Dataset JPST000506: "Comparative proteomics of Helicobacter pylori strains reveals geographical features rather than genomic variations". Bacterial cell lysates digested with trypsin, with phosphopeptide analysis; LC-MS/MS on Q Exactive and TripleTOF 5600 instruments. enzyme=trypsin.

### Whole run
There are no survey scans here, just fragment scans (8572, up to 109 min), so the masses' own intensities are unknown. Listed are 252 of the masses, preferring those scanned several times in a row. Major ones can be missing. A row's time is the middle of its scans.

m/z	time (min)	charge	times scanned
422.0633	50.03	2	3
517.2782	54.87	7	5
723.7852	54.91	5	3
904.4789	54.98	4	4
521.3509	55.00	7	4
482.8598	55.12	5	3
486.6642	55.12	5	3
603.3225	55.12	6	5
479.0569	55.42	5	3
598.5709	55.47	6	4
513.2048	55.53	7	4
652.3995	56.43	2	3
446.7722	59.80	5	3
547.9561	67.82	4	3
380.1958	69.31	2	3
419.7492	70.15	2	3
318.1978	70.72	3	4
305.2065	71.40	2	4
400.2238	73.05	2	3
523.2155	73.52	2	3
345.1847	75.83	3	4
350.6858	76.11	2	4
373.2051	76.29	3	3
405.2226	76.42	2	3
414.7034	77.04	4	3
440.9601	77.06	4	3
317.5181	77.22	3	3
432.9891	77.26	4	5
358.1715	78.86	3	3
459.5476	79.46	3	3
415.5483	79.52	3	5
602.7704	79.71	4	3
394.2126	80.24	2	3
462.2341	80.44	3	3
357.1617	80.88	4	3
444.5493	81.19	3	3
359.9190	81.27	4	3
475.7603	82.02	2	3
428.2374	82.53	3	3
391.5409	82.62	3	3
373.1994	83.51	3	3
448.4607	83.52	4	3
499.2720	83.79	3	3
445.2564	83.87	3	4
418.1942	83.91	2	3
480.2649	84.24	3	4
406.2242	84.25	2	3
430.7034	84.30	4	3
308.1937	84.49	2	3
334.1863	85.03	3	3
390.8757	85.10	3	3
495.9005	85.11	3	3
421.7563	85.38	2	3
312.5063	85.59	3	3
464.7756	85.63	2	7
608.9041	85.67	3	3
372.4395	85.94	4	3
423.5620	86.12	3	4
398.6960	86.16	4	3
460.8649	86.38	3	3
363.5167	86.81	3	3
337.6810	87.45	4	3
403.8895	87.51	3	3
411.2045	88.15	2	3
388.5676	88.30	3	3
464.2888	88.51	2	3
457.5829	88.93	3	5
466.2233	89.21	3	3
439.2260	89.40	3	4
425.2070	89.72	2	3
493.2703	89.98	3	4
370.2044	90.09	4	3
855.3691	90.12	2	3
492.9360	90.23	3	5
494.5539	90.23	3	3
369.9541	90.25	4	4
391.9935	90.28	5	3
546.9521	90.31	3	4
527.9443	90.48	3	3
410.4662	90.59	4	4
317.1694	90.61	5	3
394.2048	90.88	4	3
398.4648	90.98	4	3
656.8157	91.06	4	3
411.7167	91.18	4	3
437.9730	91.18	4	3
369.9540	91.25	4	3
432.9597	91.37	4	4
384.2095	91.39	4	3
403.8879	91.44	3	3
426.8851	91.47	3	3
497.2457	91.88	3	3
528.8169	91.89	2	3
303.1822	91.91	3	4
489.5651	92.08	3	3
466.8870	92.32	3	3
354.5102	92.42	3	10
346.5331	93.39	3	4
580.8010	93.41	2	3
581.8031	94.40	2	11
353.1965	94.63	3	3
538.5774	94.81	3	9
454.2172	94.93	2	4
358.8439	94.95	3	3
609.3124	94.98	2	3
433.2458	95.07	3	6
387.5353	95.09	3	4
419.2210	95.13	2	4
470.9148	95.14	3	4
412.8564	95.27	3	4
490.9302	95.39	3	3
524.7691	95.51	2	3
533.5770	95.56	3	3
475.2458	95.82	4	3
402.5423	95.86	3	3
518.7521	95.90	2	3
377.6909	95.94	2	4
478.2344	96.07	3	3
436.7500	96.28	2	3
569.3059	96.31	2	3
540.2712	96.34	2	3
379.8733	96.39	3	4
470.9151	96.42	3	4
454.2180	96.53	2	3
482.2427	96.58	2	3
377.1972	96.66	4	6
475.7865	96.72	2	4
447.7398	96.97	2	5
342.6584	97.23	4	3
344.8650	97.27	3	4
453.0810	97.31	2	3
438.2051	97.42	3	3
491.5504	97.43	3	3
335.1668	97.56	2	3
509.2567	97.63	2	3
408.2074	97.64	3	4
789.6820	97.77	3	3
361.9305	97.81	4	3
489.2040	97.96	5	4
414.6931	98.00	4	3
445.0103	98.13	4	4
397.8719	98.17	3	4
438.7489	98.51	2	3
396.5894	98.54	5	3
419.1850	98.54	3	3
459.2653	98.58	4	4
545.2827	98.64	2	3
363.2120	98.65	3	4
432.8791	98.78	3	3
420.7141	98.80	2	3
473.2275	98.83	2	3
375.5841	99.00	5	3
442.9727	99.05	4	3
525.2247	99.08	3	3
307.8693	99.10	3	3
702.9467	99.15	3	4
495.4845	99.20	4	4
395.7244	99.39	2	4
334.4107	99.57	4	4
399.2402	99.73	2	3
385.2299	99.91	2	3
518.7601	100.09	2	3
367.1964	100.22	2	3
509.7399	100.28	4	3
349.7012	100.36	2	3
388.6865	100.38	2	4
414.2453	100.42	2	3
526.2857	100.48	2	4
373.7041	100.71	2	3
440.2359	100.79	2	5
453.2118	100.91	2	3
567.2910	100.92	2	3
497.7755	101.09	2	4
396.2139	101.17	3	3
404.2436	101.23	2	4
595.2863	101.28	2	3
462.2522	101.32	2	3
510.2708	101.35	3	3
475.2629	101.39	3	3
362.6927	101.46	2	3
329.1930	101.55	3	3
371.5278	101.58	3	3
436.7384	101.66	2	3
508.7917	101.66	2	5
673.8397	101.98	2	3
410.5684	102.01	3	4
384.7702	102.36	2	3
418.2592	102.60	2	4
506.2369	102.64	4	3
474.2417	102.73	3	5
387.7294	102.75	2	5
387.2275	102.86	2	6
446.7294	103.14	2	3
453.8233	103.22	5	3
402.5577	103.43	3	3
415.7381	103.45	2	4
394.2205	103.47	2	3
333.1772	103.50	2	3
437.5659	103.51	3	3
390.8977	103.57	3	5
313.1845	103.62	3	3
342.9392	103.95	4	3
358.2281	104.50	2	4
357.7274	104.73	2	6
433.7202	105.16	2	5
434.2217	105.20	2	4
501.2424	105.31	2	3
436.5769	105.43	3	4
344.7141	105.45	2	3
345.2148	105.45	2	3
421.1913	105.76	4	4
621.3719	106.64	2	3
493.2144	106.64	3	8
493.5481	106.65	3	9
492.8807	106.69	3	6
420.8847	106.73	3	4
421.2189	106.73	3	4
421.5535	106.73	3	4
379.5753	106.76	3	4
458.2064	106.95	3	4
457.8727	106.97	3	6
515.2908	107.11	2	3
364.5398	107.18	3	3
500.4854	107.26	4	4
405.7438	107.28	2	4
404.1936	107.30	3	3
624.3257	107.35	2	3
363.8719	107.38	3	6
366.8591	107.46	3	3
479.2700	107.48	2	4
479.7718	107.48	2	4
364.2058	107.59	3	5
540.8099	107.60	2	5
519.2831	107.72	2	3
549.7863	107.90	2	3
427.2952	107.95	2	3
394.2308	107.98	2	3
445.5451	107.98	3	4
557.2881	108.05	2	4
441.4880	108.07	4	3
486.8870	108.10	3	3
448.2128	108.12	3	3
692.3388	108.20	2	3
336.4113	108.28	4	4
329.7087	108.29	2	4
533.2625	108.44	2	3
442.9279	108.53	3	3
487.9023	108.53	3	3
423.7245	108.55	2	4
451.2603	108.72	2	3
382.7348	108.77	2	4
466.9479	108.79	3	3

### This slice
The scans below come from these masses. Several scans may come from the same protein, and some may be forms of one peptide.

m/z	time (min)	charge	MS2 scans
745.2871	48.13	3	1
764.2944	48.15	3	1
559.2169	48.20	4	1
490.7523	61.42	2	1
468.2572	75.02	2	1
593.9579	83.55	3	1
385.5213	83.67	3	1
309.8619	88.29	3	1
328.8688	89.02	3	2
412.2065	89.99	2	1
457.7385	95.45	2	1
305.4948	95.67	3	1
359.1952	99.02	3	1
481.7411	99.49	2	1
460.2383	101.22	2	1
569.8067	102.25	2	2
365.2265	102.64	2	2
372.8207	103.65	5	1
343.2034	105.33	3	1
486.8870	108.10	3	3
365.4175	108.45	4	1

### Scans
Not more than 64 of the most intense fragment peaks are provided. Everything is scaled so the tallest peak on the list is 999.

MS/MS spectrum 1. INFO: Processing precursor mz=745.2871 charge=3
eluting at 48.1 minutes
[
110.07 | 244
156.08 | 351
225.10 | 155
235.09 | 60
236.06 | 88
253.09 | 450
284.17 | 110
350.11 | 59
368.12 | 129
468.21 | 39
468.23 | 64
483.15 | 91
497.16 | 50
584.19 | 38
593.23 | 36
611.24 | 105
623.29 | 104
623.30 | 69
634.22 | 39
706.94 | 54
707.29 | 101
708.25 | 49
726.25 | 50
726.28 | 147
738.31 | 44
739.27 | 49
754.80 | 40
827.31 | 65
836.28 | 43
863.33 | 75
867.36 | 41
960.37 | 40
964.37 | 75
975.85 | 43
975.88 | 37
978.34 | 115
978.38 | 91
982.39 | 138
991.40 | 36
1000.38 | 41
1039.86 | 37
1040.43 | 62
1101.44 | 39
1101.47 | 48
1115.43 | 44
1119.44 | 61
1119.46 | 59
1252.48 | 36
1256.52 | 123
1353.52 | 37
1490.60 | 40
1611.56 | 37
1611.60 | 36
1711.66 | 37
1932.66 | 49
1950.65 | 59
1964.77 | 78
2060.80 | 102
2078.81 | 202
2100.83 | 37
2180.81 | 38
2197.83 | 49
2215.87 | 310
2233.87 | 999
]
Assignment: DHDDKDHDHHDEDHSDKH
Match confidence: 0.99
Protein: DUF1104 domain-containing protein (F7218_05370, A0A7K1P0Q4)
Fragment assignments:
2233.87: prec
253.09: b2
156.08: y1
110.07: Imm-H
2078.81: b17
225.10: a2
726.28: b6
982.39: y8
368.12: b3
1256.52: y10
978.34: b8
284.17: y2
611.24: b5
623.29: y5
2060.80: b17-H2O
483.15: b4
1964.77: y16-NH3
863.33: b7
964.37: y8-H2O
468.23: y4-H2O
1119.44: y9
235.09: b2-H2O
350.11: b3-H2O
497.16: internal HDED
1932.66: b16-H2O
708.25: b6-H2O
739.27: prec-H2O(3+)
738.31: y6
1115.43: b9
975.85: b16(2+)
867.36: y7
754.80: y12(2+)
1490.60: y12-H2O
1101.44: y9-H2O
1611.56: b13
1353.52: y11-H2O
2100.83: y17-H2O
1252.48: b10
593.23: b5-H2O
991.40: y16(2+)

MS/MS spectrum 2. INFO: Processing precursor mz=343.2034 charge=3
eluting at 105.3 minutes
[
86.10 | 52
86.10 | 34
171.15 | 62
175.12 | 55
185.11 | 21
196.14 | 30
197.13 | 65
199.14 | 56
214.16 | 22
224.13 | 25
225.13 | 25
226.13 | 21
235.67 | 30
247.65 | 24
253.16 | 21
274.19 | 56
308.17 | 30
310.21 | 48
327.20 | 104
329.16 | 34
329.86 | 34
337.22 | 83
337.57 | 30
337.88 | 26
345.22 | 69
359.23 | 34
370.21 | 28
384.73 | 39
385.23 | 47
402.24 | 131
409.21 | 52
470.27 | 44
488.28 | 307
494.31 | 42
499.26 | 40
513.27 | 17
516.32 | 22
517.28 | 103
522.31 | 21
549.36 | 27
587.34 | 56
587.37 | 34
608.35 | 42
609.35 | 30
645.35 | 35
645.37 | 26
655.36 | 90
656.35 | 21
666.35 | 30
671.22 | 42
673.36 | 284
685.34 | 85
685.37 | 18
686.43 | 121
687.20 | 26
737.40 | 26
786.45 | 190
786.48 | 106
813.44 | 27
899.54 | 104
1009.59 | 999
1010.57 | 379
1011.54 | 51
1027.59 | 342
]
Assignment: QLIRDGAVR
Match confidence: 0.99
Protein: Outer membrane protein (C2842_01315, A0AAC8N1D3)
Fragment assignments:
1027.59: prec
673.36: y6
786.45: y7
402.24: y4
899.54: y8
517.28: y5
655.36: y6-H2O
337.22: b3-H2O
345.22: y3
274.19: y2
175.12: y1
86.10: Imm-L/I
385.23: y4-NH3
608.35: b5-H2O
494.31: b4-NH3
499.26: y5-H2O
384.73: y7-H2O(2+)
329.16: internal RDG
666.35: b6-NH3
737.40: b7-NH3
225.13: y6(3+)
247.65: b4-NH3(2+)
656.35: y6-NH3

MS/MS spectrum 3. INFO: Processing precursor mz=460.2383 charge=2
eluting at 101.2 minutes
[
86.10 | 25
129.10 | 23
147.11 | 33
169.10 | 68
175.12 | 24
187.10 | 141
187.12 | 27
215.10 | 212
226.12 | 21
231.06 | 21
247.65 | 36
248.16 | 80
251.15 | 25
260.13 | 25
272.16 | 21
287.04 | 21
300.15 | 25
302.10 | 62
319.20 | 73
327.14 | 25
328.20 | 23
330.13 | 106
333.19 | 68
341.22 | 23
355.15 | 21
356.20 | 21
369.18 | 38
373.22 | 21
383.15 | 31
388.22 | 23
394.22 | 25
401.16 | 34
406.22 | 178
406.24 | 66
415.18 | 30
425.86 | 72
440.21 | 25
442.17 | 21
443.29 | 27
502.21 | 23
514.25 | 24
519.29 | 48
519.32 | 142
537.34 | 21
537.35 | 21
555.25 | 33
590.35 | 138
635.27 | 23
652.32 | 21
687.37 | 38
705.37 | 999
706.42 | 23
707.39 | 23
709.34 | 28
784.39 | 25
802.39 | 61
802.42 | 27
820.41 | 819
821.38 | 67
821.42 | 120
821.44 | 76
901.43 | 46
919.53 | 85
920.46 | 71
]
Assignment: VDDALSATK
Match confidence: 0.99
Protein: Chaperonin GroEL (groEL, P42383)
Fragment assignments:
705.37: y7
820.41: y8
215.10: b2
406.22: y4
519.32: y5
590.35: y6
330.13: b3
248.16: y2
319.20: y3
302.10: internal DDA
802.39: y8-H2O
687.37: y7-H2O
401.16: b4
147.11: y1
383.15: b4-H2O
415.18: internal DDAL
251.15: y5-H2O(2+)
86.10: Imm-L/I
514.25: b5
129.10: y1-H2O
388.22: y4-H2O
231.06: internal DD

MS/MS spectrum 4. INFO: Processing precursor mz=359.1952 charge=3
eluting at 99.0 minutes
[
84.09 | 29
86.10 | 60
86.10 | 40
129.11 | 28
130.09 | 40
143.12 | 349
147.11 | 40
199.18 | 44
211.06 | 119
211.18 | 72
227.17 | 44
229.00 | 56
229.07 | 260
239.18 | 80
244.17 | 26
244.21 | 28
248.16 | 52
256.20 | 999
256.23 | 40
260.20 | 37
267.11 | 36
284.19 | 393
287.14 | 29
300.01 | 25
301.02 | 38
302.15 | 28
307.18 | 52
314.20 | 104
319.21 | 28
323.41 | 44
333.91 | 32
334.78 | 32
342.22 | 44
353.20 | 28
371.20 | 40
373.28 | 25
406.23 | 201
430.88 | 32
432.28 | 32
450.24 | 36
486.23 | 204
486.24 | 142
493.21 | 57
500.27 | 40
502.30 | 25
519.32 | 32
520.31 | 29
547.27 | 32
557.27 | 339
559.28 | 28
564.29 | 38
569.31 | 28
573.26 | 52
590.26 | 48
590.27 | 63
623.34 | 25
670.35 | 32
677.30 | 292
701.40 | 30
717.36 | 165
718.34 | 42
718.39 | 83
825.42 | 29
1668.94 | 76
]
Compared with scan 3, the neutral mass is about 156.10 Da heavier. The peaks in common include scan 3's y1, y2, y4 and y5. Shifted by that mass: that scan's b2 to 371.20 (b3 here), b3 to 486.23 (b4 here), b4 to 557.27 (b5 here), b5 to 670.35 (b6 here).
Assignment: RVDDALSATK
Match confidence: 0.99
Protein: Chaperonin GroEL (groEL, P42383)
Fragment assignments:
557.27: b5
486.23: b4
406.23: y4
86.10: Imm-L/I
248.16: y2
147.11: y1
371.20: b3
519.32: y5
670.35: b6

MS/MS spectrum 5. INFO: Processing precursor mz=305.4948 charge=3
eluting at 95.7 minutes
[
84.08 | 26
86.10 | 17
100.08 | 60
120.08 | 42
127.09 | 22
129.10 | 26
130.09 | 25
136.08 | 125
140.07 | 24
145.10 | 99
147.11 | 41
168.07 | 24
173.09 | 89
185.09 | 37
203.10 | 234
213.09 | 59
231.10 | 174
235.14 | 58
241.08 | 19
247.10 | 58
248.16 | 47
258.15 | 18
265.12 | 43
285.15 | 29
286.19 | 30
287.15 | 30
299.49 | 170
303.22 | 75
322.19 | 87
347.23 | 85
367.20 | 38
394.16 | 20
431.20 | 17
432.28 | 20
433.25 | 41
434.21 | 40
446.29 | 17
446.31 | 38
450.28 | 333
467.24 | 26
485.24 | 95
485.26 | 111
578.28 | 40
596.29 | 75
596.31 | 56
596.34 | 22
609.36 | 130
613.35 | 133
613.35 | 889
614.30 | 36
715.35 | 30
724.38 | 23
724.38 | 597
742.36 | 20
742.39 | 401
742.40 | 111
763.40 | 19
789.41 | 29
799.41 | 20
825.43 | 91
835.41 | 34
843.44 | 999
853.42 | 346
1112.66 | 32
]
Assignment: ATEYFRK
Match confidence: 0.99
Protein: a variant or close relative of beta-lactamase (B0X41_06565, A0AB36KBJ5)
Fragment assignments:
843.44: y6
742.39: y5
450.28: y3
299.49: prec-H2O(3+)
613.35: y4
136.08: Imm-Y
145.10: a2
825.43: y6-H2O
173.09: b2
303.22: y2
596.31: y4-NH3
147.11: y1
433.25: y3-NH3
286.19: y2-NH3
129.10: y1-H2O
467.24: internal YFR
724.38: y5-H2O
432.28: y3-H2O
394.16: internal TEY

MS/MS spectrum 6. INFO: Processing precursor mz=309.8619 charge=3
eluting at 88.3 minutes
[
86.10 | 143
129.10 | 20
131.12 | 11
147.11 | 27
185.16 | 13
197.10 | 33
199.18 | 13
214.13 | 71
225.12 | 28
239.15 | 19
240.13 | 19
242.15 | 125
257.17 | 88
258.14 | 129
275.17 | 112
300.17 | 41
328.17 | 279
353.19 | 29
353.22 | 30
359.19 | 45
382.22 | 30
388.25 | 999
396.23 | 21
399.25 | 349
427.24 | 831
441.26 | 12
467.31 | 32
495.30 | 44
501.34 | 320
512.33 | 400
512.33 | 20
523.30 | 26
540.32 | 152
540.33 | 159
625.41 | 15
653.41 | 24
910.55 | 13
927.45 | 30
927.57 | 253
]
Assignment: GRNVLIQK
Match confidence: 0.99
Protein: Chaperonin GroEL (groEL, P42383)
Fragment assignments:
388.25: y3
427.24: b4
512.33: a5
399.25: a4
501.34: y4
328.17: b3
927.57: prec
540.32: b5
258.14: y2-NH3
242.15: internal IQ
275.17: y2
300.17: a3
197.10: b2-NH3
147.11: y1
523.30: b5-NH3
653.41: b6
129.10: y1-H2O
625.41: a6

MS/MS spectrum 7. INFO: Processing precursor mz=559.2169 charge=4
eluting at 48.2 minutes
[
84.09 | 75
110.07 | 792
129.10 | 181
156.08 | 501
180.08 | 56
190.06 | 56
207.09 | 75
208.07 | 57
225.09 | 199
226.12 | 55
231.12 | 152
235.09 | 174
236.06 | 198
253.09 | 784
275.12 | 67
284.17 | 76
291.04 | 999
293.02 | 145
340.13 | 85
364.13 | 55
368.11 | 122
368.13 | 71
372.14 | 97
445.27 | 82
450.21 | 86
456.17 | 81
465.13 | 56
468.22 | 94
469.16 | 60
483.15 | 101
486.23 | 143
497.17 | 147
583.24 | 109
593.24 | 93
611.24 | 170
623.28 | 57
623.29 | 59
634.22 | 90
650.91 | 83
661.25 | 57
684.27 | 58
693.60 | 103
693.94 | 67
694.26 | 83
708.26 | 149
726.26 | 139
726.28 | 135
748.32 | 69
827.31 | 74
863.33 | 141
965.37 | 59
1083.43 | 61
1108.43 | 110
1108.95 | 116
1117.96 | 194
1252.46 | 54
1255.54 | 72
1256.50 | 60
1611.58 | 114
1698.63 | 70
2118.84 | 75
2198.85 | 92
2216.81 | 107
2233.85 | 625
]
Same neutral mass as scan 1, in a different charge state and at about the same time. Recurring here: scan 1's b5, b7, b10, b13, y1, y2, y5 and y10.
Assignment: DHDDKDHDHHDEDHSDKH
Match confidence: 0.99
Protein: DUF1104 domain-containing protein (F7218_05370, A0A7K1P0Q4)
Fragment assignments:
110.07: Imm-H
253.09: b2
2233.85: prec
156.08: y1
225.09: a2
235.09: b2-H2O
611.24: b5
708.26: b6-H2O
486.23: y4
863.33: b7
726.26: b6
368.11: b3
1611.58: b13
583.24: a5
693.60: b17(3+)
483.15: b4
468.22: y4-H2O
593.24: b5-H2O
340.13: a3
650.91: b16(3+)
284.17: y2
2118.84: y17
469.16: internal EDHS
1256.50: y10
623.29: y5
965.37: y8-NH3
684.27: b11(2+)
661.25: y16(3+)
1252.46: b10

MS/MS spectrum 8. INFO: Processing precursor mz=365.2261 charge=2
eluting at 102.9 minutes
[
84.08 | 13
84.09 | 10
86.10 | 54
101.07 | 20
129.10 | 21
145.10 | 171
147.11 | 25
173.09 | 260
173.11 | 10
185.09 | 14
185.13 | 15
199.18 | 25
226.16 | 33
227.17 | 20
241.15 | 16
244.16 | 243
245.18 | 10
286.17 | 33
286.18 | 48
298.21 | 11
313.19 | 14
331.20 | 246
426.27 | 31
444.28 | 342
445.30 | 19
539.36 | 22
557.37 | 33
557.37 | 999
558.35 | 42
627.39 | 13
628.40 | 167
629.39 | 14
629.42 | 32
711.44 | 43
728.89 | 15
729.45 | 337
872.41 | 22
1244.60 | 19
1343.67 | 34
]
Assignment: TAIISPK
Match confidence: 0.99
Protein: Acyl-[acyl-carrier-protein]--UDP-N-acetylglucosamine O-acyltransferase (lpxA, O25927)
Fragment assignments:
444.28: y4
729.45: prec
173.09: b2
331.20: y3
244.16: y2
145.10: a2
628.40: y6
86.10: Imm-L/I
286.18: b3
557.37: y5
426.27: y4-H2O
199.18: internal II-CO
147.11: y1
539.36: y5-H2O
129.10: y1-H2O
227.17: internal II
185.13: internal AI
313.19: y3-H2O
84.08: Imm-K-NH3
298.21: internal AII

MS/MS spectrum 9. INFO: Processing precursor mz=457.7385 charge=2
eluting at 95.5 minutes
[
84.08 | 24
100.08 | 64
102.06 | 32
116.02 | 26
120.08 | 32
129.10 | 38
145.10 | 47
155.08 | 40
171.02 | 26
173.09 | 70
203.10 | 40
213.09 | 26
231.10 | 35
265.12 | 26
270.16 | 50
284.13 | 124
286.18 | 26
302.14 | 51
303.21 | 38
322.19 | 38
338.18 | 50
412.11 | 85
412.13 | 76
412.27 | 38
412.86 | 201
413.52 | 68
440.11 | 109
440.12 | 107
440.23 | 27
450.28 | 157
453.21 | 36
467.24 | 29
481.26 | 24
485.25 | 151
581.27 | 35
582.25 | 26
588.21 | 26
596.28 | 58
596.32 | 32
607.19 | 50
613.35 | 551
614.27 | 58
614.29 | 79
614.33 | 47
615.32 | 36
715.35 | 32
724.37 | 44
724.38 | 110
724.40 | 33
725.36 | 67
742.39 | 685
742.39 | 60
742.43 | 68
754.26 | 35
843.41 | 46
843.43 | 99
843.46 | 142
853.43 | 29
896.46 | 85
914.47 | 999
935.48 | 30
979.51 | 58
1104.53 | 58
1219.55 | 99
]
Same neutral mass as scan 5, at another charge and at about the same time. Shared peaks include scan 5's b2, y2, y3, y4, y5 and y6.
Assignment: ATEYFRK
Match confidence: 0.99
Protein: a variant or close relative of beta-lactamase (B0X41_06565, A0AB36KBJ5)
Fragment assignments:
914.47: prec
742.39: y5
613.35: y4
450.28: y3
284.13: b3-H2O
724.38: y5-H2O
843.43: y6
173.09: b2
725.36: y5-NH3
596.28: internal EYFR
302.14: b3
145.10: a2
155.08: b2-H2O
129.10: y1-H2O
303.21: y2
120.08: Imm-F
596.32: y4-NH3
286.18: y2-NH3
84.08: Imm-K-NH3

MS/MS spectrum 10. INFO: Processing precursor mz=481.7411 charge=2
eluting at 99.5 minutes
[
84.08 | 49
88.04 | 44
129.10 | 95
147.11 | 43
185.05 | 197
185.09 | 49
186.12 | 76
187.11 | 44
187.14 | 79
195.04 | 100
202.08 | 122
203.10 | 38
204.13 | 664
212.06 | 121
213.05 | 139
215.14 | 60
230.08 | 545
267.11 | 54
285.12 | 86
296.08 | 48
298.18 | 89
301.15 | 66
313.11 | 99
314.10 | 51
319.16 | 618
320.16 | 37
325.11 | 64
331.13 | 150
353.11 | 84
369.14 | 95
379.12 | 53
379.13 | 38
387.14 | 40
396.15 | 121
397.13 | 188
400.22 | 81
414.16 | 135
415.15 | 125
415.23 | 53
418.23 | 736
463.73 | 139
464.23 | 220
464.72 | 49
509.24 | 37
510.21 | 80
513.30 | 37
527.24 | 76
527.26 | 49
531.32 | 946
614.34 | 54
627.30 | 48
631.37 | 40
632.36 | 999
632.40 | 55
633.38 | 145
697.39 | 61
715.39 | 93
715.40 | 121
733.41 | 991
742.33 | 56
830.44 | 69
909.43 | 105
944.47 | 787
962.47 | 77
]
Assignment: DNTTIVDGK
Match confidence: 0.99
Protein: Chaperonin GroEL (groEL, P42383)
Fragment assignments:
632.36: y6
733.41: y7
531.32: y5
418.23: y4
204.13: y2
319.16: y3
230.08: b2
331.13: b3
213.05: b2-NH3
414.16: b4-H2O
202.08: a2
212.06: b2-H2O
715.40: y7-H2O
313.11: b3-H2O
129.10: y1-H2O
400.22: y4-H2O
962.47: prec
527.24: b5-H2O
186.12: y2-H2O
301.15: y3-H2O
215.14: internal TI
742.33: b7-NH3
614.34: y6-H2O
415.23: y8-H2O(2+)
314.10: b3-NH3
185.09: internal TT-H2O
627.30: b6-NH3
88.04: a1
187.11: y2-NH3
147.11: y1
203.10: internal TT
513.30: y5-H2O

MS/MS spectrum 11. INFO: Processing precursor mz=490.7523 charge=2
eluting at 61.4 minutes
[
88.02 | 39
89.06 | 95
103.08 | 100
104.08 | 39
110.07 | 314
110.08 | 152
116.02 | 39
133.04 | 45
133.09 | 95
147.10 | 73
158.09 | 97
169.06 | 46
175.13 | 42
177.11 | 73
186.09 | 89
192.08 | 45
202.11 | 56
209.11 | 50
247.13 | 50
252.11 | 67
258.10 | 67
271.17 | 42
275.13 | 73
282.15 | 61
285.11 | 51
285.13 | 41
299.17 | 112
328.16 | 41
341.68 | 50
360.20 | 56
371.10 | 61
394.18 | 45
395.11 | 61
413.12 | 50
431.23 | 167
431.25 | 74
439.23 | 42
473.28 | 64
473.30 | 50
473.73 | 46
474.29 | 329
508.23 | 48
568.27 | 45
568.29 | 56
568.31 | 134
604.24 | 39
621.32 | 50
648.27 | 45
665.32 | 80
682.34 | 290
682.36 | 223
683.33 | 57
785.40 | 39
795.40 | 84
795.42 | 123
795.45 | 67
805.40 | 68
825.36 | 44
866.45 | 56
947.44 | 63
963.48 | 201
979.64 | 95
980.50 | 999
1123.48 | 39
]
Assignment: NALNHANAR
Match confidence: 0.99
Protein: a variant or close relative of Glucose-6-phosphate 1-dehydrogenase (zwf, P56110)
Fragment assignments:
980.50: prec
110.07: Imm-H
682.34: y6
431.23: y4
795.42: y7
299.17: b3
158.09: a2
186.09: b2
665.32: y6-NH3
282.15: b3-NH3
866.45: y8
360.20: y3
568.29: y5
621.32: b6
341.68: y6(2+)
169.06: b2-NH3
394.18: internal HANA
271.17: a3

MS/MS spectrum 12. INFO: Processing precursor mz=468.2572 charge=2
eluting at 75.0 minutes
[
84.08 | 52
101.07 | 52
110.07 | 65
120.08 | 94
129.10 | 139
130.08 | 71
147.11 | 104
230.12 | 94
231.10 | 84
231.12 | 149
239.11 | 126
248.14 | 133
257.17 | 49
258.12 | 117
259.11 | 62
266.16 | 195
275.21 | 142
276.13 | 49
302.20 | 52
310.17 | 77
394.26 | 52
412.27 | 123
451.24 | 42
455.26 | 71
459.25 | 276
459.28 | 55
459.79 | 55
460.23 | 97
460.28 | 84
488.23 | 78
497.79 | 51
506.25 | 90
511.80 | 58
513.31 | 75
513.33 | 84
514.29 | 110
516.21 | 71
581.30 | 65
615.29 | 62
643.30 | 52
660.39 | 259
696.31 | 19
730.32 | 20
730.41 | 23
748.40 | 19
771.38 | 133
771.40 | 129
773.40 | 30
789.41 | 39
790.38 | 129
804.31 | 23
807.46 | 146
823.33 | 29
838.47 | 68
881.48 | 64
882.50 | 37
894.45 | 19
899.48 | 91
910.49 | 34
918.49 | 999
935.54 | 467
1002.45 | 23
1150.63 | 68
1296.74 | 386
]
Assignment: QFFTHKK
Match confidence: 0.99
Protein: Outer membrane protein (C2842_01315, A0AAC8N1D3)
Fragment assignments:
459.25: prec-H2O(2+)
660.39: y5
807.46: y6
275.21: y2
129.10: y1-H2O
248.14: a2
771.40: b6-H2O
412.27: y3
258.12: b2-H2O
147.11: y1
120.08: Imm-F
506.25: b4-H2O
513.31: y4
110.07: Imm-H
259.11: b2-NH3
643.30: b5-H2O
394.26: y3-H2O
789.41: b6

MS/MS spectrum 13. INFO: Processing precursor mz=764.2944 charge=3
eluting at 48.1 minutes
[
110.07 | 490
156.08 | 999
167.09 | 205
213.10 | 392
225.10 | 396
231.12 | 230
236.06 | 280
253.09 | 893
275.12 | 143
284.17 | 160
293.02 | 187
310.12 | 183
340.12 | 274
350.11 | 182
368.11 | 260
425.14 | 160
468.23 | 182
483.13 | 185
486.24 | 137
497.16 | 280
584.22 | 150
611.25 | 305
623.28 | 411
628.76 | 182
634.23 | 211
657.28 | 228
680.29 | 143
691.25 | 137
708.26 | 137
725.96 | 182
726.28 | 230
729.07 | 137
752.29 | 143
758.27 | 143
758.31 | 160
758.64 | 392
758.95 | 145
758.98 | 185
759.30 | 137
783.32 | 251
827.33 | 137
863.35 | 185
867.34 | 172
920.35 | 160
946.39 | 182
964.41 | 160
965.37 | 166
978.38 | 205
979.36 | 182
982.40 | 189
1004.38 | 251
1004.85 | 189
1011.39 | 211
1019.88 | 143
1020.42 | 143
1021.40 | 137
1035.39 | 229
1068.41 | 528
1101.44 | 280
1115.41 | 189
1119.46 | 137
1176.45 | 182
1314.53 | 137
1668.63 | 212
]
Relative to scan 1, the neutral mass is about 57.02 Da heavier. Recurring here: scan 1's b5, b6, y1, y2, y5, y7, y8 and y9. Moved by the same mass, divided by the ion's charge: that scan's b7 to 920.35, y12(2+) to 783.32.
Assignment: DHDDKDH[Carbamidomethyl]DHHDEDHSDKH
Match confidence: 0.55
Not ruled out: DHDDKDHDHH[Carbamidomethyl]DEDHSDKH (prob. 0.05); anything else (prob. 0.40)
The fragments leave the site open.
Protein: DUF1104 domain-containing protein (F7218_05370, A0A7K1P0Q4), if the peptide is right
Fragment assignments, assuming the first:
156.08: y1
253.09: b2
1068.41: b17(2+)
110.07: Imm-H
623.28: y5
225.10: a2
758.64: prec-NH3(3+)
611.25: b5
1101.44: y9-H2O
497.16: internal HDED
340.12: a3
368.11: b3
783.32: y12(2+)
726.28: b6
1035.39: b8
1011.39: y16-NH3(2+)
982.40: y8
350.11: b3-H2O
468.23: y4-H2O
628.76: y10(2+)
725.96: y17(3+)
867.34: y7
965.37: y8-NH3
920.35: b7
284.17: y2
425.14: internal DH[Carbamidomethyl]D
1019.88: y16(2+)
486.24: y4
1119.46: y9
708.26: b6-H2O

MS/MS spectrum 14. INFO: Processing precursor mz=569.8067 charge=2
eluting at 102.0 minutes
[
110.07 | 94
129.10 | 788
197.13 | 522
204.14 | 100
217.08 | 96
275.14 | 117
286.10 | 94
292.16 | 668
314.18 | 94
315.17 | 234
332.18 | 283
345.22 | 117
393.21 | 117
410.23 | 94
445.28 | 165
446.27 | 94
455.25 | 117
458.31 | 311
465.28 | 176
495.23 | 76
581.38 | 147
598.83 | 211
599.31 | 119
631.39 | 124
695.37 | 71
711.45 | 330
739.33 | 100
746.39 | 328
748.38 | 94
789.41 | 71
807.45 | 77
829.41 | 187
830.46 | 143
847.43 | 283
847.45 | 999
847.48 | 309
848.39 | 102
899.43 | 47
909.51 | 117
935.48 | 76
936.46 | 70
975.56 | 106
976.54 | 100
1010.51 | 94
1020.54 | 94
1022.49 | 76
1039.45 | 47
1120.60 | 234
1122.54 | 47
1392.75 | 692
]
Assignment: KYLETKNDK
Match confidence: 0.35
Not ruled out: anything else (prob. 0.65)
Protein: site-specific DNA-methyltransferase (adenine-specific) (AM496_07975, A0ABD4B3V9), if the peptide is right
Fragment assignments:
847.45: y7
129.10: y1-H2O
292.16: b2
275.14: b2-NH3
1010.51: y8

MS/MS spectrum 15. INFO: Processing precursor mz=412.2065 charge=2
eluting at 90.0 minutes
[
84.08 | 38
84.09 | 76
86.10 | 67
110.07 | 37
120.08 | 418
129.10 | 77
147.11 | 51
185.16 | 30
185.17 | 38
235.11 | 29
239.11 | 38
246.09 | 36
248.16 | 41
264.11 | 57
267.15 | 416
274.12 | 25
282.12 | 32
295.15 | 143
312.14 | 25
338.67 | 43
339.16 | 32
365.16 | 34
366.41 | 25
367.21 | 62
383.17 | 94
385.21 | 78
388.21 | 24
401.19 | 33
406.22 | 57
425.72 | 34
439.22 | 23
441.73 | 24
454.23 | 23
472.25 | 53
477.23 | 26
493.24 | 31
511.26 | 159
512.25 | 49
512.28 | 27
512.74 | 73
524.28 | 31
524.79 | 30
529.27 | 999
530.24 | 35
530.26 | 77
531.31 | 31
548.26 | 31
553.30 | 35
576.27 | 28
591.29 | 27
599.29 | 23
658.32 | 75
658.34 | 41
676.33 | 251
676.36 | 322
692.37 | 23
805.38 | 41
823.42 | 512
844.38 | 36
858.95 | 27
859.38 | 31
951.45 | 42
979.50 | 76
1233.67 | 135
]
Assignment: FFGSHTK
Match confidence: 0.99
Protein: DNA (cytosine-5-)-methyltransferase (AA977_07230, A0A1A9HDX7)
Fragment assignments:
529.27: y5
120.08: Imm-F
267.15: a2
676.33: y6
511.26: y5-H2O
295.15: b2
383.17: internal GSHT
385.21: y3
129.10: y1-H2O
658.32: y6-H2O
367.21: y3-H2O
264.11: internal GSH-H2O
472.25: y4
147.11: y1
512.25: y5-NH3
338.67: y6(2+)
248.16: y2
239.11: internal HT
110.07: Imm-H
282.12: internal GSH
339.16: b6(2+)
576.27: b5

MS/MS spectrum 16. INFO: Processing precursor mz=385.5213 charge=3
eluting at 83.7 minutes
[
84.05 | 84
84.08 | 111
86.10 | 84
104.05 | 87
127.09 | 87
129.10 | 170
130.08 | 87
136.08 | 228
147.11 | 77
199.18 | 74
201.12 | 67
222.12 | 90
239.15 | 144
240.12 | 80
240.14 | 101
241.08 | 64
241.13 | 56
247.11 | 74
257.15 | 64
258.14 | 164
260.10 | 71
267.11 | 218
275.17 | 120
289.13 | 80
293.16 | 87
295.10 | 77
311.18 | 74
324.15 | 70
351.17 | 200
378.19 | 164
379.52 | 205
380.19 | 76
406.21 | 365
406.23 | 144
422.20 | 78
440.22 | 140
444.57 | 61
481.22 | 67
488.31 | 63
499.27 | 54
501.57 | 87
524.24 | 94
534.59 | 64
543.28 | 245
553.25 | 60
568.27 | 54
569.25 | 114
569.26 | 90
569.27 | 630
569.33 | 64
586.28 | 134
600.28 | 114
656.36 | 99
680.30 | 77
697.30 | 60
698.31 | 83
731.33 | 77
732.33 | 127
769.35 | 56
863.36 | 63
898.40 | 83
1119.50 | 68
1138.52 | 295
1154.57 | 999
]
Assignment: QKAEEYMQK
Match confidence: 0.99
Protein: beta-lactamase (B0X41_06565, A0AB36KBJ5)
Fragment assignments:
569.27: y4
406.21: y3
136.08: Imm-Y
258.14: y2-NH3
239.15: b2-H2O
586.28: b5
275.17: y2
569.25: b5-NH3
104.05: Imm-M
130.08: y1-NH3
698.31: y5
147.11: y1
680.30: y5-H2O
731.33: b6-H2O
568.27: b5-H2O

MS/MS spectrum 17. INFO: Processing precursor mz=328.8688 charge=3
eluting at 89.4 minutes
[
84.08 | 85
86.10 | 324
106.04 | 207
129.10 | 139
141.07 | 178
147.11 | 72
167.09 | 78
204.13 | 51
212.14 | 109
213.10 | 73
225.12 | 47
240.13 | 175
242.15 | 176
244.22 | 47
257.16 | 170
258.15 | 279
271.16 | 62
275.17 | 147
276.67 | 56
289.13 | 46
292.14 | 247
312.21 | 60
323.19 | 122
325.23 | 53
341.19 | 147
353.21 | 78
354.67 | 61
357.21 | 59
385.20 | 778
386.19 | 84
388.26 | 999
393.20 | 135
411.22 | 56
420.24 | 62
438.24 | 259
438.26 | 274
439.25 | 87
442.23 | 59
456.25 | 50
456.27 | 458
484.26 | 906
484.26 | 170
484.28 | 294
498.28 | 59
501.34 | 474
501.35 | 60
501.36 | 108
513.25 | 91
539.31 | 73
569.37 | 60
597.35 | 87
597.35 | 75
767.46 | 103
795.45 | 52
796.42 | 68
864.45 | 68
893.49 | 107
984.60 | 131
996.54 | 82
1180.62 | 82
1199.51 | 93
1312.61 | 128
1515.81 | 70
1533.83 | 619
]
Relative to scan 6, this peptide measures about 57.02 Da heavier. Recurring here: scan 6's y1, y2, y3 and y4. Moved by the same mass: scan 6's b3 to 385.20, b4 to 484.26, b5 to 597.35.
Assignment: [Carbamidomethyl]-GRNVLIQK
Match confidence: 0.70
Not ruled out: anything else (prob. 0.30)
Protein: Chaperonin GroEL (groEL, P42383), if the peptide is right
Fragment assignments:
388.26: y3
484.26: b4
385.20: b3
501.34: y4
456.27: a4
258.15: y2-NH3
257.16: y2-H2O
275.17: y2
129.10: y1-H2O
597.35: b5
147.11: y1
271.16: b2
357.21: a3

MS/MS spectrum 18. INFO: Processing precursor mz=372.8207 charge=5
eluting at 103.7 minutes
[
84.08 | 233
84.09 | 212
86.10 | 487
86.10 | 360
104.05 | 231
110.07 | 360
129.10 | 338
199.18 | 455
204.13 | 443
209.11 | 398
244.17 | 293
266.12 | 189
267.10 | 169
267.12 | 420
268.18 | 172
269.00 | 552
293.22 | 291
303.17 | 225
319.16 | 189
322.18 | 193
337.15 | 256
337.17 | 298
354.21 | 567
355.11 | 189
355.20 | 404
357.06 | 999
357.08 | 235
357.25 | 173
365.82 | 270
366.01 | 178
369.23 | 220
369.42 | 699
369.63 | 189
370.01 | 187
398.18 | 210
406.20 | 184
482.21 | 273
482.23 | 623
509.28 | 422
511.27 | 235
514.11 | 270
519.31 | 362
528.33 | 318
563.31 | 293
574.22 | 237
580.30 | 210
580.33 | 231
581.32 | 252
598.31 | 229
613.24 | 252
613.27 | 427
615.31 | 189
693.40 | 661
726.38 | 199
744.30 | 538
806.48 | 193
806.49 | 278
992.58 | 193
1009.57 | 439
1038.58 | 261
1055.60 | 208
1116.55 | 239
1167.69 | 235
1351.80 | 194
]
Assignment: KRNESKPTILLAHQPK
Match confidence: 0.90
Protein: Uncharacterized metallophosphoesterase HP_1044 (HP_1044, O25685)
Fragment assignments:
369.42: prec-NH3(5+)
693.40: y6
354.21: y3-H2O
86.10: Imm-L/I
509.28: y4
355.20: y3-NH3
129.10: y1-H2O
244.17: y2
806.49: y7
511.27: b4-NH3
1167.69: b10
580.33: y5
726.38: b6-NH3
1351.80: b12
268.18: b2-NH3

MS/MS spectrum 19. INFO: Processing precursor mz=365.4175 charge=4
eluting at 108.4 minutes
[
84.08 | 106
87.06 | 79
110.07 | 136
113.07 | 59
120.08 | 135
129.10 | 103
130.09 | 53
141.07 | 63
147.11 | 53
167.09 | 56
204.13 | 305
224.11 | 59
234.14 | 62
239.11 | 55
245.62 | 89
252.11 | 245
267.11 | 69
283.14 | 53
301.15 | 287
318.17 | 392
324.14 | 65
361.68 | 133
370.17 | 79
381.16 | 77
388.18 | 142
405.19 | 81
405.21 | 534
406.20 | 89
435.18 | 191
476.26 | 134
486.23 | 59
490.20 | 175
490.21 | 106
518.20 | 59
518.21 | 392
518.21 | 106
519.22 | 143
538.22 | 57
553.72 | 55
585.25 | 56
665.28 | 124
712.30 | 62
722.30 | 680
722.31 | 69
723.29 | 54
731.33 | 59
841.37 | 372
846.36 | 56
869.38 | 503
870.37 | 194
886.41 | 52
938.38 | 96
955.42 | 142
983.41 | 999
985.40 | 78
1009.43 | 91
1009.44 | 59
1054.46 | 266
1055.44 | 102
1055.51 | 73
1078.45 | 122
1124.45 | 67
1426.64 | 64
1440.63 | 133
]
Assignment: [Carbamidomethyl]-HEGHFGFNASNGK
Match confidence: 0.45
Not ruled out: HEGH[Carbamidomethyl]FGFNASNGK (prob. 0.20); H[Carbamidomethyl]EGHFGFNASNGK (prob. 0.05); anything else (prob. 0.30)
The fragments leave the site open.
Protein: Chaperonin GroEL (groEL, P42383), if the peptide is right
Fragment assignments, assuming the first:
983.41: b8
722.30: b6
405.21: y4
869.38: b7
318.17: y3
204.13: y2
301.15: y3-NH3
1054.46: b9
519.22: b9-NH3(2+)
388.18: y4-NH3
955.42: a8
110.07: Imm-H
120.08: Imm-F
665.28: b5
84.08: Imm-K-NH3
490.21: a4
518.21: b4
129.10: y1-H2O
381.16: b3
1124.45: b10-NH3
324.14: b5-H2O(2+)
130.09: y1-NH3
147.11: y1

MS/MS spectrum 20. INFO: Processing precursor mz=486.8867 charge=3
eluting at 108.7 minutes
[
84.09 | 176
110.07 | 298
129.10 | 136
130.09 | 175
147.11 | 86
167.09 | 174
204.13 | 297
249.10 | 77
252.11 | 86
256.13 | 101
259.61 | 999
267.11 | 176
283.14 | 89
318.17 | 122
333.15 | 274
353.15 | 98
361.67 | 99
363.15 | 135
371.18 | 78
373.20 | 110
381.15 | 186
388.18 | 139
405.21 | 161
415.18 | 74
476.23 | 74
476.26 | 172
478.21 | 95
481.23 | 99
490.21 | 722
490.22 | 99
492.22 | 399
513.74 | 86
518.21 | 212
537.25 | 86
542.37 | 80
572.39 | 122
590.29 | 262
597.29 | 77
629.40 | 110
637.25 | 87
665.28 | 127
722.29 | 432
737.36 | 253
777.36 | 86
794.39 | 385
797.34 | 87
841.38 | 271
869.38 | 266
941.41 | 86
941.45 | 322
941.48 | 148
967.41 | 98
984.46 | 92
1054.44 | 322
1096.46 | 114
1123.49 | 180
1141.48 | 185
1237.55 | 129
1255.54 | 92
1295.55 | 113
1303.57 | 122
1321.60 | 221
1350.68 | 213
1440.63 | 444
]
Assignment: [Carbamidomethyl]-HEGHFGFNASNGK
Match confidence: 0.45
Not ruled out: HEGH[Carbamidomethyl]FGFNASNGK (prob. 0.20); H[Carbamidomethyl]EGHFGFNASNGK (prob. 0.05); anything else (prob. 0.30)
The fragments leave the site open.
Protein: Chaperonin GroEL (groEL, P42383), if the peptide is right
Fragment assignments, assuming the first:
259.61: b4(2+)
722.29: b6
492.22: b8(2+)
794.39: y8
941.45: y9
1054.44: b9
110.07: Imm-H
204.13: y2
333.15: b5(2+)
869.38: b7
590.29: y6
737.36: y7
518.21: b4
381.15: b3
1141.48: b10
1123.49: b10-H2O
130.09: y1-NH3
167.09: a1
405.21: y4
388.18: y4-NH3
129.10: y1-H2O
363.15: b3-H2O
665.28: b5
318.17: y3
490.22: a4
1255.54: b11
147.11: y1
777.36: y8-NH3

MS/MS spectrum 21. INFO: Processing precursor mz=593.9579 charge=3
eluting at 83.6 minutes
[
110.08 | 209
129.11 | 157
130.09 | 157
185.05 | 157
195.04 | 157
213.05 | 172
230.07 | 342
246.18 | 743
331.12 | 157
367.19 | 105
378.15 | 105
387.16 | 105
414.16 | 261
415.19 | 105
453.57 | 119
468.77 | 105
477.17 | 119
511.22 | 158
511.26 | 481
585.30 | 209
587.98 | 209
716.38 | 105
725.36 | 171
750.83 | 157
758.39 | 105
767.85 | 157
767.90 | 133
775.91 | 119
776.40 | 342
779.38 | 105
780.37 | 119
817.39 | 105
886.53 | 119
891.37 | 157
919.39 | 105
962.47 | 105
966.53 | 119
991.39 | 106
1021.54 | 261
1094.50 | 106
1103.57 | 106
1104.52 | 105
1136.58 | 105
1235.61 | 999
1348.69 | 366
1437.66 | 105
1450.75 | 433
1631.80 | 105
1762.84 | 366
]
Assignment: DNTTIVDGK[Carbamidomethyl]GHSHDVK
Match confidence: 0.40
Not ruled out: DNTTIVDGKGH[Carbamidomethyl]SHDVK (prob. 0.30); anything else (prob. 0.30)
The fragments leave the site open.
Protein: Chaperonin GroEL (groEL, P42383), if the peptide is right
Fragment assignments, assuming the first:
1235.61: y11
246.18: y2
511.26: y9(2+)
1348.69: y12
230.07: b2
414.16: b4-H2O
585.30: y5
213.05: b2-NH3
725.36: y13(2+)
767.85: b14(2+)
775.91: y14(2+)
415.19: internal DGK[Carbamidomethyl]G
716.38: y13-H2O(2+)
779.38: y7
817.39: b15(2+)

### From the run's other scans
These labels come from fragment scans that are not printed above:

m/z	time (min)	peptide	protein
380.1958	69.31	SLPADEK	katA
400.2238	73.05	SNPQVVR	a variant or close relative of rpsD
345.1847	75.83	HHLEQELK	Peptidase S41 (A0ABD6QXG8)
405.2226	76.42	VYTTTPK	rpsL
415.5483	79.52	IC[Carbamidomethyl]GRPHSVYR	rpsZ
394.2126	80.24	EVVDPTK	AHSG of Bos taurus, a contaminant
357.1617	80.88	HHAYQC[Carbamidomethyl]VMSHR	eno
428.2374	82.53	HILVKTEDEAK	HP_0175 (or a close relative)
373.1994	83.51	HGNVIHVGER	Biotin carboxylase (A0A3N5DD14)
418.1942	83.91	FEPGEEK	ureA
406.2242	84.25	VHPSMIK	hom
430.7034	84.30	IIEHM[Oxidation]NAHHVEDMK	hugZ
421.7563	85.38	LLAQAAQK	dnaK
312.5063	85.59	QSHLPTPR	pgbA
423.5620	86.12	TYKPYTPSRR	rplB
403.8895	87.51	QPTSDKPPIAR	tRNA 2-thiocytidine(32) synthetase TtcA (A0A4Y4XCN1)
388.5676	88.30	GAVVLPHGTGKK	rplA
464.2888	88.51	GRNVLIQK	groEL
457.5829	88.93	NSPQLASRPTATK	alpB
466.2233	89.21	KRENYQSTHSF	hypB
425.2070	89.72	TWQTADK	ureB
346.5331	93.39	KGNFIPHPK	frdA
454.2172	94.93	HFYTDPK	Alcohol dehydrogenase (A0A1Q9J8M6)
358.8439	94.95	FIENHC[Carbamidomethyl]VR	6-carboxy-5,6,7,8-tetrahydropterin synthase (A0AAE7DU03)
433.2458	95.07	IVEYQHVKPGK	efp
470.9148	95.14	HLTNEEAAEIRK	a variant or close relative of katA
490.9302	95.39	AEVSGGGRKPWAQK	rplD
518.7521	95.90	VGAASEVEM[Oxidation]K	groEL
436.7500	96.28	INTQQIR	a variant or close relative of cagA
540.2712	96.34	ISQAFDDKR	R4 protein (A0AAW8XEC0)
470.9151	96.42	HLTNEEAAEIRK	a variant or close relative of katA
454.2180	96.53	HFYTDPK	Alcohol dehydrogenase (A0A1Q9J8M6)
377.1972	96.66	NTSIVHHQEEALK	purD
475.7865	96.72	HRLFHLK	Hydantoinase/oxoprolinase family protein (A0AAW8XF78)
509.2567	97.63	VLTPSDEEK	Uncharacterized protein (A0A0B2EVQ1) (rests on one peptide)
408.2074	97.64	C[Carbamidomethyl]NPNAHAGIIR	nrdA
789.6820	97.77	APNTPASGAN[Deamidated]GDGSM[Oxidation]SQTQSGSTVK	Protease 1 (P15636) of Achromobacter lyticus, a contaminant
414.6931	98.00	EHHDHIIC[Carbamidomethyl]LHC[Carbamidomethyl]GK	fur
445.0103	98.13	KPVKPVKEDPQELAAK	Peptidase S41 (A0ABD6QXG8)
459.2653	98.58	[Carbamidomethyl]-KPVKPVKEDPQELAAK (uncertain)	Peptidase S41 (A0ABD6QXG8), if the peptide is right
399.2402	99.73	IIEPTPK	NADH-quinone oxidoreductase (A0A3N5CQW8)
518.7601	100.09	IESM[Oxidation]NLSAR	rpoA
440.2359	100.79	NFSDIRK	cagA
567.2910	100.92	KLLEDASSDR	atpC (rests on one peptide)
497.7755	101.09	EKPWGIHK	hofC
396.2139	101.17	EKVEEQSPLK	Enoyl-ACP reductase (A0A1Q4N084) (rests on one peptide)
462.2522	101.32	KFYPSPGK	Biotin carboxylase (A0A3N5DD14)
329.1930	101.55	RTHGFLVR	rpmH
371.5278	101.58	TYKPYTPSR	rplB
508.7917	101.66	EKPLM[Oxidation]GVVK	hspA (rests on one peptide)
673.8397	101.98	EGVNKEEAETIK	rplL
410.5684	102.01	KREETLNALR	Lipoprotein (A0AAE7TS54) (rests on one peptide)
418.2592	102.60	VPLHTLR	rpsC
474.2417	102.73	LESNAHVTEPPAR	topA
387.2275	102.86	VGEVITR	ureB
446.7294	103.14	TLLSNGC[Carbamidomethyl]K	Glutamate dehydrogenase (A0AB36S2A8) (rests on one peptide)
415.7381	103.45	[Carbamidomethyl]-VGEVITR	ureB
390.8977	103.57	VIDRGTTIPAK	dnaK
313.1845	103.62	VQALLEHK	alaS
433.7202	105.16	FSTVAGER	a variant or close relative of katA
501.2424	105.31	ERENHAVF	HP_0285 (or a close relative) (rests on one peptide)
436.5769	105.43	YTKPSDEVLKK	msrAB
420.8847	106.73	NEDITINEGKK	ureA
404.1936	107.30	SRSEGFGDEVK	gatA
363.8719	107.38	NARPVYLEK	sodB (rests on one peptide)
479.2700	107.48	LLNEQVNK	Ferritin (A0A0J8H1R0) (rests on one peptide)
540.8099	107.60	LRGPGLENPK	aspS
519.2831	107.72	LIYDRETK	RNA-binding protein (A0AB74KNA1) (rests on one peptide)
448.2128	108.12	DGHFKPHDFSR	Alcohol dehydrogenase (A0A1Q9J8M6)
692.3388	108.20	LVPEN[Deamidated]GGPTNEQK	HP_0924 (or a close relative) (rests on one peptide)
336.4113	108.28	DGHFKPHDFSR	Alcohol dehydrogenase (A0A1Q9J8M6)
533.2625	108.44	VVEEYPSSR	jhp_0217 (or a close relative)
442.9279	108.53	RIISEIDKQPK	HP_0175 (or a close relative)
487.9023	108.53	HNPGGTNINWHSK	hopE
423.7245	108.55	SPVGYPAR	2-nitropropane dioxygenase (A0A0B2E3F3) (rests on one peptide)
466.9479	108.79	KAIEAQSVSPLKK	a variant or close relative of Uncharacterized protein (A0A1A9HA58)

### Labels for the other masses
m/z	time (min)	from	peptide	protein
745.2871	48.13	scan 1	DHDDKDHDHHDEDHSDKH	DUF1104 domain-containing protein (A0A7K1P0Q4)
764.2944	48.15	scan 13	DHDDKDH[Carbamidomethyl]DHHDEDHSDKH (uncertain)	DUF1104 domain-containing protein (A0A7K1P0Q4), if the peptide is right
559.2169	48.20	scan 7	DHDDKDHDHHDEDHSDKH	DUF1104 domain-containing protein (A0A7K1P0Q4)
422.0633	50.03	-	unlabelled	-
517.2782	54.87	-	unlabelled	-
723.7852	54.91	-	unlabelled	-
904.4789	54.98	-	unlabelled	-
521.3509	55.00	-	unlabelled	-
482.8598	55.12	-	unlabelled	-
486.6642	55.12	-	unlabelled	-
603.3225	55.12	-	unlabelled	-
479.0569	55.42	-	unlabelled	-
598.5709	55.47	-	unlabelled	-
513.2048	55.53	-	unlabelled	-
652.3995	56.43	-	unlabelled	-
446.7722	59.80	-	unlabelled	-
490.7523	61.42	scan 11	NALNHANAR	a variant or close relative of zwf
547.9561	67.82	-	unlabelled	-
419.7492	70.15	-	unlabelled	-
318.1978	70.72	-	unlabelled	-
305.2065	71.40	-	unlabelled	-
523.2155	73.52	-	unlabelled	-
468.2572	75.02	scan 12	QFFTHKK	Outer membrane protein (A0AAC8N1D3)
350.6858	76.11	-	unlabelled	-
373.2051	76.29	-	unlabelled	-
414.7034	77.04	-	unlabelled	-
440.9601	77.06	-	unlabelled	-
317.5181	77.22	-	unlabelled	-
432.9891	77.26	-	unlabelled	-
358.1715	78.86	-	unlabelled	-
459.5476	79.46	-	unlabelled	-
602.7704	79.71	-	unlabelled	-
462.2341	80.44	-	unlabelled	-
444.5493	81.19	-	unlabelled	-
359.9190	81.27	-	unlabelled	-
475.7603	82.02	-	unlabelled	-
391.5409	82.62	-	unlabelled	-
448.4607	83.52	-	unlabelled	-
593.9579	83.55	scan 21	DNTTIVDGK[Carbamidomethyl]GHSHDVK (only a guess)	groEL, if the peptide is right
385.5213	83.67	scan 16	QKAEEYMQK	beta-lactamase (A0AB36KBJ5)
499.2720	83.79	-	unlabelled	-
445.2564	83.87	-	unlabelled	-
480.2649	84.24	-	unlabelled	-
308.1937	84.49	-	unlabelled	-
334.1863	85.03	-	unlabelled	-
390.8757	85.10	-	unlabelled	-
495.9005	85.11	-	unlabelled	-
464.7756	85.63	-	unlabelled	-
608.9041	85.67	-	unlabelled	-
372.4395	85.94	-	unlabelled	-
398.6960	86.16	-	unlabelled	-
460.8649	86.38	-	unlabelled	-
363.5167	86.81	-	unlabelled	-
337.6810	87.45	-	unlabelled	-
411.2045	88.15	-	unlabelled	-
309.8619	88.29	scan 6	GRNVLIQK	groEL
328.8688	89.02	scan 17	[Carbamidomethyl]-GRNVLIQK (uncertain)	groEL, if the peptide is right
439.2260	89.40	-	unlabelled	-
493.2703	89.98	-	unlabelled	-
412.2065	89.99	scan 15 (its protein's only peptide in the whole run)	FFGSHTK	DNA (cytosine-5-)-methyltransferase (A0A1A9HDX7) (rests on one peptide)
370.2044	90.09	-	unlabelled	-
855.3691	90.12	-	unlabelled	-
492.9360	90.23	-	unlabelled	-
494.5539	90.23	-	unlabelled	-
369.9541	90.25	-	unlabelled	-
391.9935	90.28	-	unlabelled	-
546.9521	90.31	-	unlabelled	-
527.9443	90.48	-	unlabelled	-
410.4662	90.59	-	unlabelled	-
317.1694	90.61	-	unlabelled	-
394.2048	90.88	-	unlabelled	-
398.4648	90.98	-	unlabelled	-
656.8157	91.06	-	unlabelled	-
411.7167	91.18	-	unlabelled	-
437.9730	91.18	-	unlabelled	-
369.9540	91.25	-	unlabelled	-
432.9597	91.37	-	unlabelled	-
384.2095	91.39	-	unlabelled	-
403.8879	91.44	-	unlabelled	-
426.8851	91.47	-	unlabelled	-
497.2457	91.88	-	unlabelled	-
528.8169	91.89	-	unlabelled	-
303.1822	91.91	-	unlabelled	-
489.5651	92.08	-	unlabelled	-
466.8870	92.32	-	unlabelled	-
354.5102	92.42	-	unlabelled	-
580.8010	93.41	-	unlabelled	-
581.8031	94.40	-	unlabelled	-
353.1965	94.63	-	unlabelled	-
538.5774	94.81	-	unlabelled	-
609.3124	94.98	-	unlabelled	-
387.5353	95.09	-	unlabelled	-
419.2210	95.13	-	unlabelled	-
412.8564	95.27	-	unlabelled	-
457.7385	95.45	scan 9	ATEYFRK	a variant or close relative of beta-lactamase (A0AB36KBJ5)
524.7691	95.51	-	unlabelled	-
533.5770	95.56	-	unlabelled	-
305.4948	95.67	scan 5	ATEYFRK	a variant or close relative of beta-lactamase (A0AB36KBJ5)
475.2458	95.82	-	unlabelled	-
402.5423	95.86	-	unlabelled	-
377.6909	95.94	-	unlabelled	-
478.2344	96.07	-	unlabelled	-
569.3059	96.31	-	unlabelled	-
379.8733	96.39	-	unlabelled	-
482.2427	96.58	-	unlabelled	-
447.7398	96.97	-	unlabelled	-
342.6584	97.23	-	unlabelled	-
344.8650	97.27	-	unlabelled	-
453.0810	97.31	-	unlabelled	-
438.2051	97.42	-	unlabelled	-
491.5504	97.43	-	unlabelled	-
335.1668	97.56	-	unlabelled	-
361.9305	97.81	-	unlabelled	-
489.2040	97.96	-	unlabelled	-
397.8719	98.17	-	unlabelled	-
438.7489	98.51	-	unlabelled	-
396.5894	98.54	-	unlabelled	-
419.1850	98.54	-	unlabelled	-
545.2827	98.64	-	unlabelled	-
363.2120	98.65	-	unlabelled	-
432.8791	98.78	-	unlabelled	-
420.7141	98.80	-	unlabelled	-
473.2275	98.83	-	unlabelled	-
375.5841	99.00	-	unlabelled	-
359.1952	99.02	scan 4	RVDDALSATK	groEL
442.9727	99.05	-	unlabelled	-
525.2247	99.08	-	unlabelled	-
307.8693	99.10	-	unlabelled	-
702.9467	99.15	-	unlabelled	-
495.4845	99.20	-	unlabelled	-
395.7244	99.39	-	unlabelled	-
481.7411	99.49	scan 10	DNTTIVDGK	groEL
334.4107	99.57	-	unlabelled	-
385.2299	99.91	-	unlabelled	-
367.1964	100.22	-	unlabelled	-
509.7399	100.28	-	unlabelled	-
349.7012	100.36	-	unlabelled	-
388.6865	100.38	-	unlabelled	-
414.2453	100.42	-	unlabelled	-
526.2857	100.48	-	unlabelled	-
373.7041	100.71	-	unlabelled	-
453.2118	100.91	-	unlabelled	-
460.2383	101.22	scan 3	VDDALSATK	groEL
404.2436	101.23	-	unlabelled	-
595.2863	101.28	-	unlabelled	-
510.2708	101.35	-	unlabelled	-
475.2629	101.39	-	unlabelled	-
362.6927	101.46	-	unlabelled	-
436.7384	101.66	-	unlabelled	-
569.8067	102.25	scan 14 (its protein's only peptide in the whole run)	KYLETKNDK (only a guess)	site-specific DNA-methyltransferase (adenine-specific) (A0ABD4B3V9), if the peptide is right (rests on one peptide)
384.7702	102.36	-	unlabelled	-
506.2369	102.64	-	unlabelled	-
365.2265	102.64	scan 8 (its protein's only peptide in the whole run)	TAIISPK	lpxA (rests on one peptide)
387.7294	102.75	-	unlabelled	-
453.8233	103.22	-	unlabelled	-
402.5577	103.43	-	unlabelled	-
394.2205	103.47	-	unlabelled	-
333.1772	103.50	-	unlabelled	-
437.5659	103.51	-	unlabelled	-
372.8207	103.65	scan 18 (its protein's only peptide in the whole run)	KRNESKPTILLAHQPK	HP_1044 (rests on one peptide)
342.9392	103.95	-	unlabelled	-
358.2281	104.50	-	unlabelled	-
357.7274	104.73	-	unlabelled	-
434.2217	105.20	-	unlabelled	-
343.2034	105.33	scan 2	QLIRDGAVR	Outer membrane protein (A0AAC8N1D3)
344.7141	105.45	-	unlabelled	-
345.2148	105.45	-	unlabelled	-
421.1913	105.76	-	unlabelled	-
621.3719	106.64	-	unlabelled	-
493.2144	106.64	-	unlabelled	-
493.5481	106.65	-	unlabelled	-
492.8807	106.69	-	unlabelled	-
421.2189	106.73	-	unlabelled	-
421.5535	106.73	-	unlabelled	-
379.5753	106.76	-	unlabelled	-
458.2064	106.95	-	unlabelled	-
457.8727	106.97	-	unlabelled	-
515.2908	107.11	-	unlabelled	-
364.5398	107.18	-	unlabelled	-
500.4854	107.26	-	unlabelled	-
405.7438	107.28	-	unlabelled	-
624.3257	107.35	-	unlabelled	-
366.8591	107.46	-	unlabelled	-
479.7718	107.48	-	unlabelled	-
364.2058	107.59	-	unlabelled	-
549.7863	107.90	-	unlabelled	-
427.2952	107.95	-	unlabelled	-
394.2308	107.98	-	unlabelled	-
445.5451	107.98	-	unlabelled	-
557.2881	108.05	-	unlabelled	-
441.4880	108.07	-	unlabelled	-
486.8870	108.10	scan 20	[Carbamidomethyl]-HEGHFGFNASNGK (only a guess)	groEL, if the peptide is right
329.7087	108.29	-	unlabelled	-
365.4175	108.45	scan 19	[Carbamidomethyl]-HEGHFGFNASNGK (only a guess)	groEL, if the peptide is right
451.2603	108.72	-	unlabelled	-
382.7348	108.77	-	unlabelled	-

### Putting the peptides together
- Scans 2 and 12: 2 peptides of Outer membrane protein (C2842_01315, A0AAC8N1D3). These scans cover residues 56-64 and 332-338 of its 487 residues.
- Scans 3, 4, 6 and 10: 4 peptides of Chaperonin GroEL (groEL, P42383). These scans cover residues 34-41, 327-335 and 394-403 of its 546 residues. Scans 17, 19, 20 and 21 may belong here too.
- Scans 5, 9 and 16: 2 peptides of beta-lactamase (B0X41_06565, A0AB36KBJ5) or of its close relatives.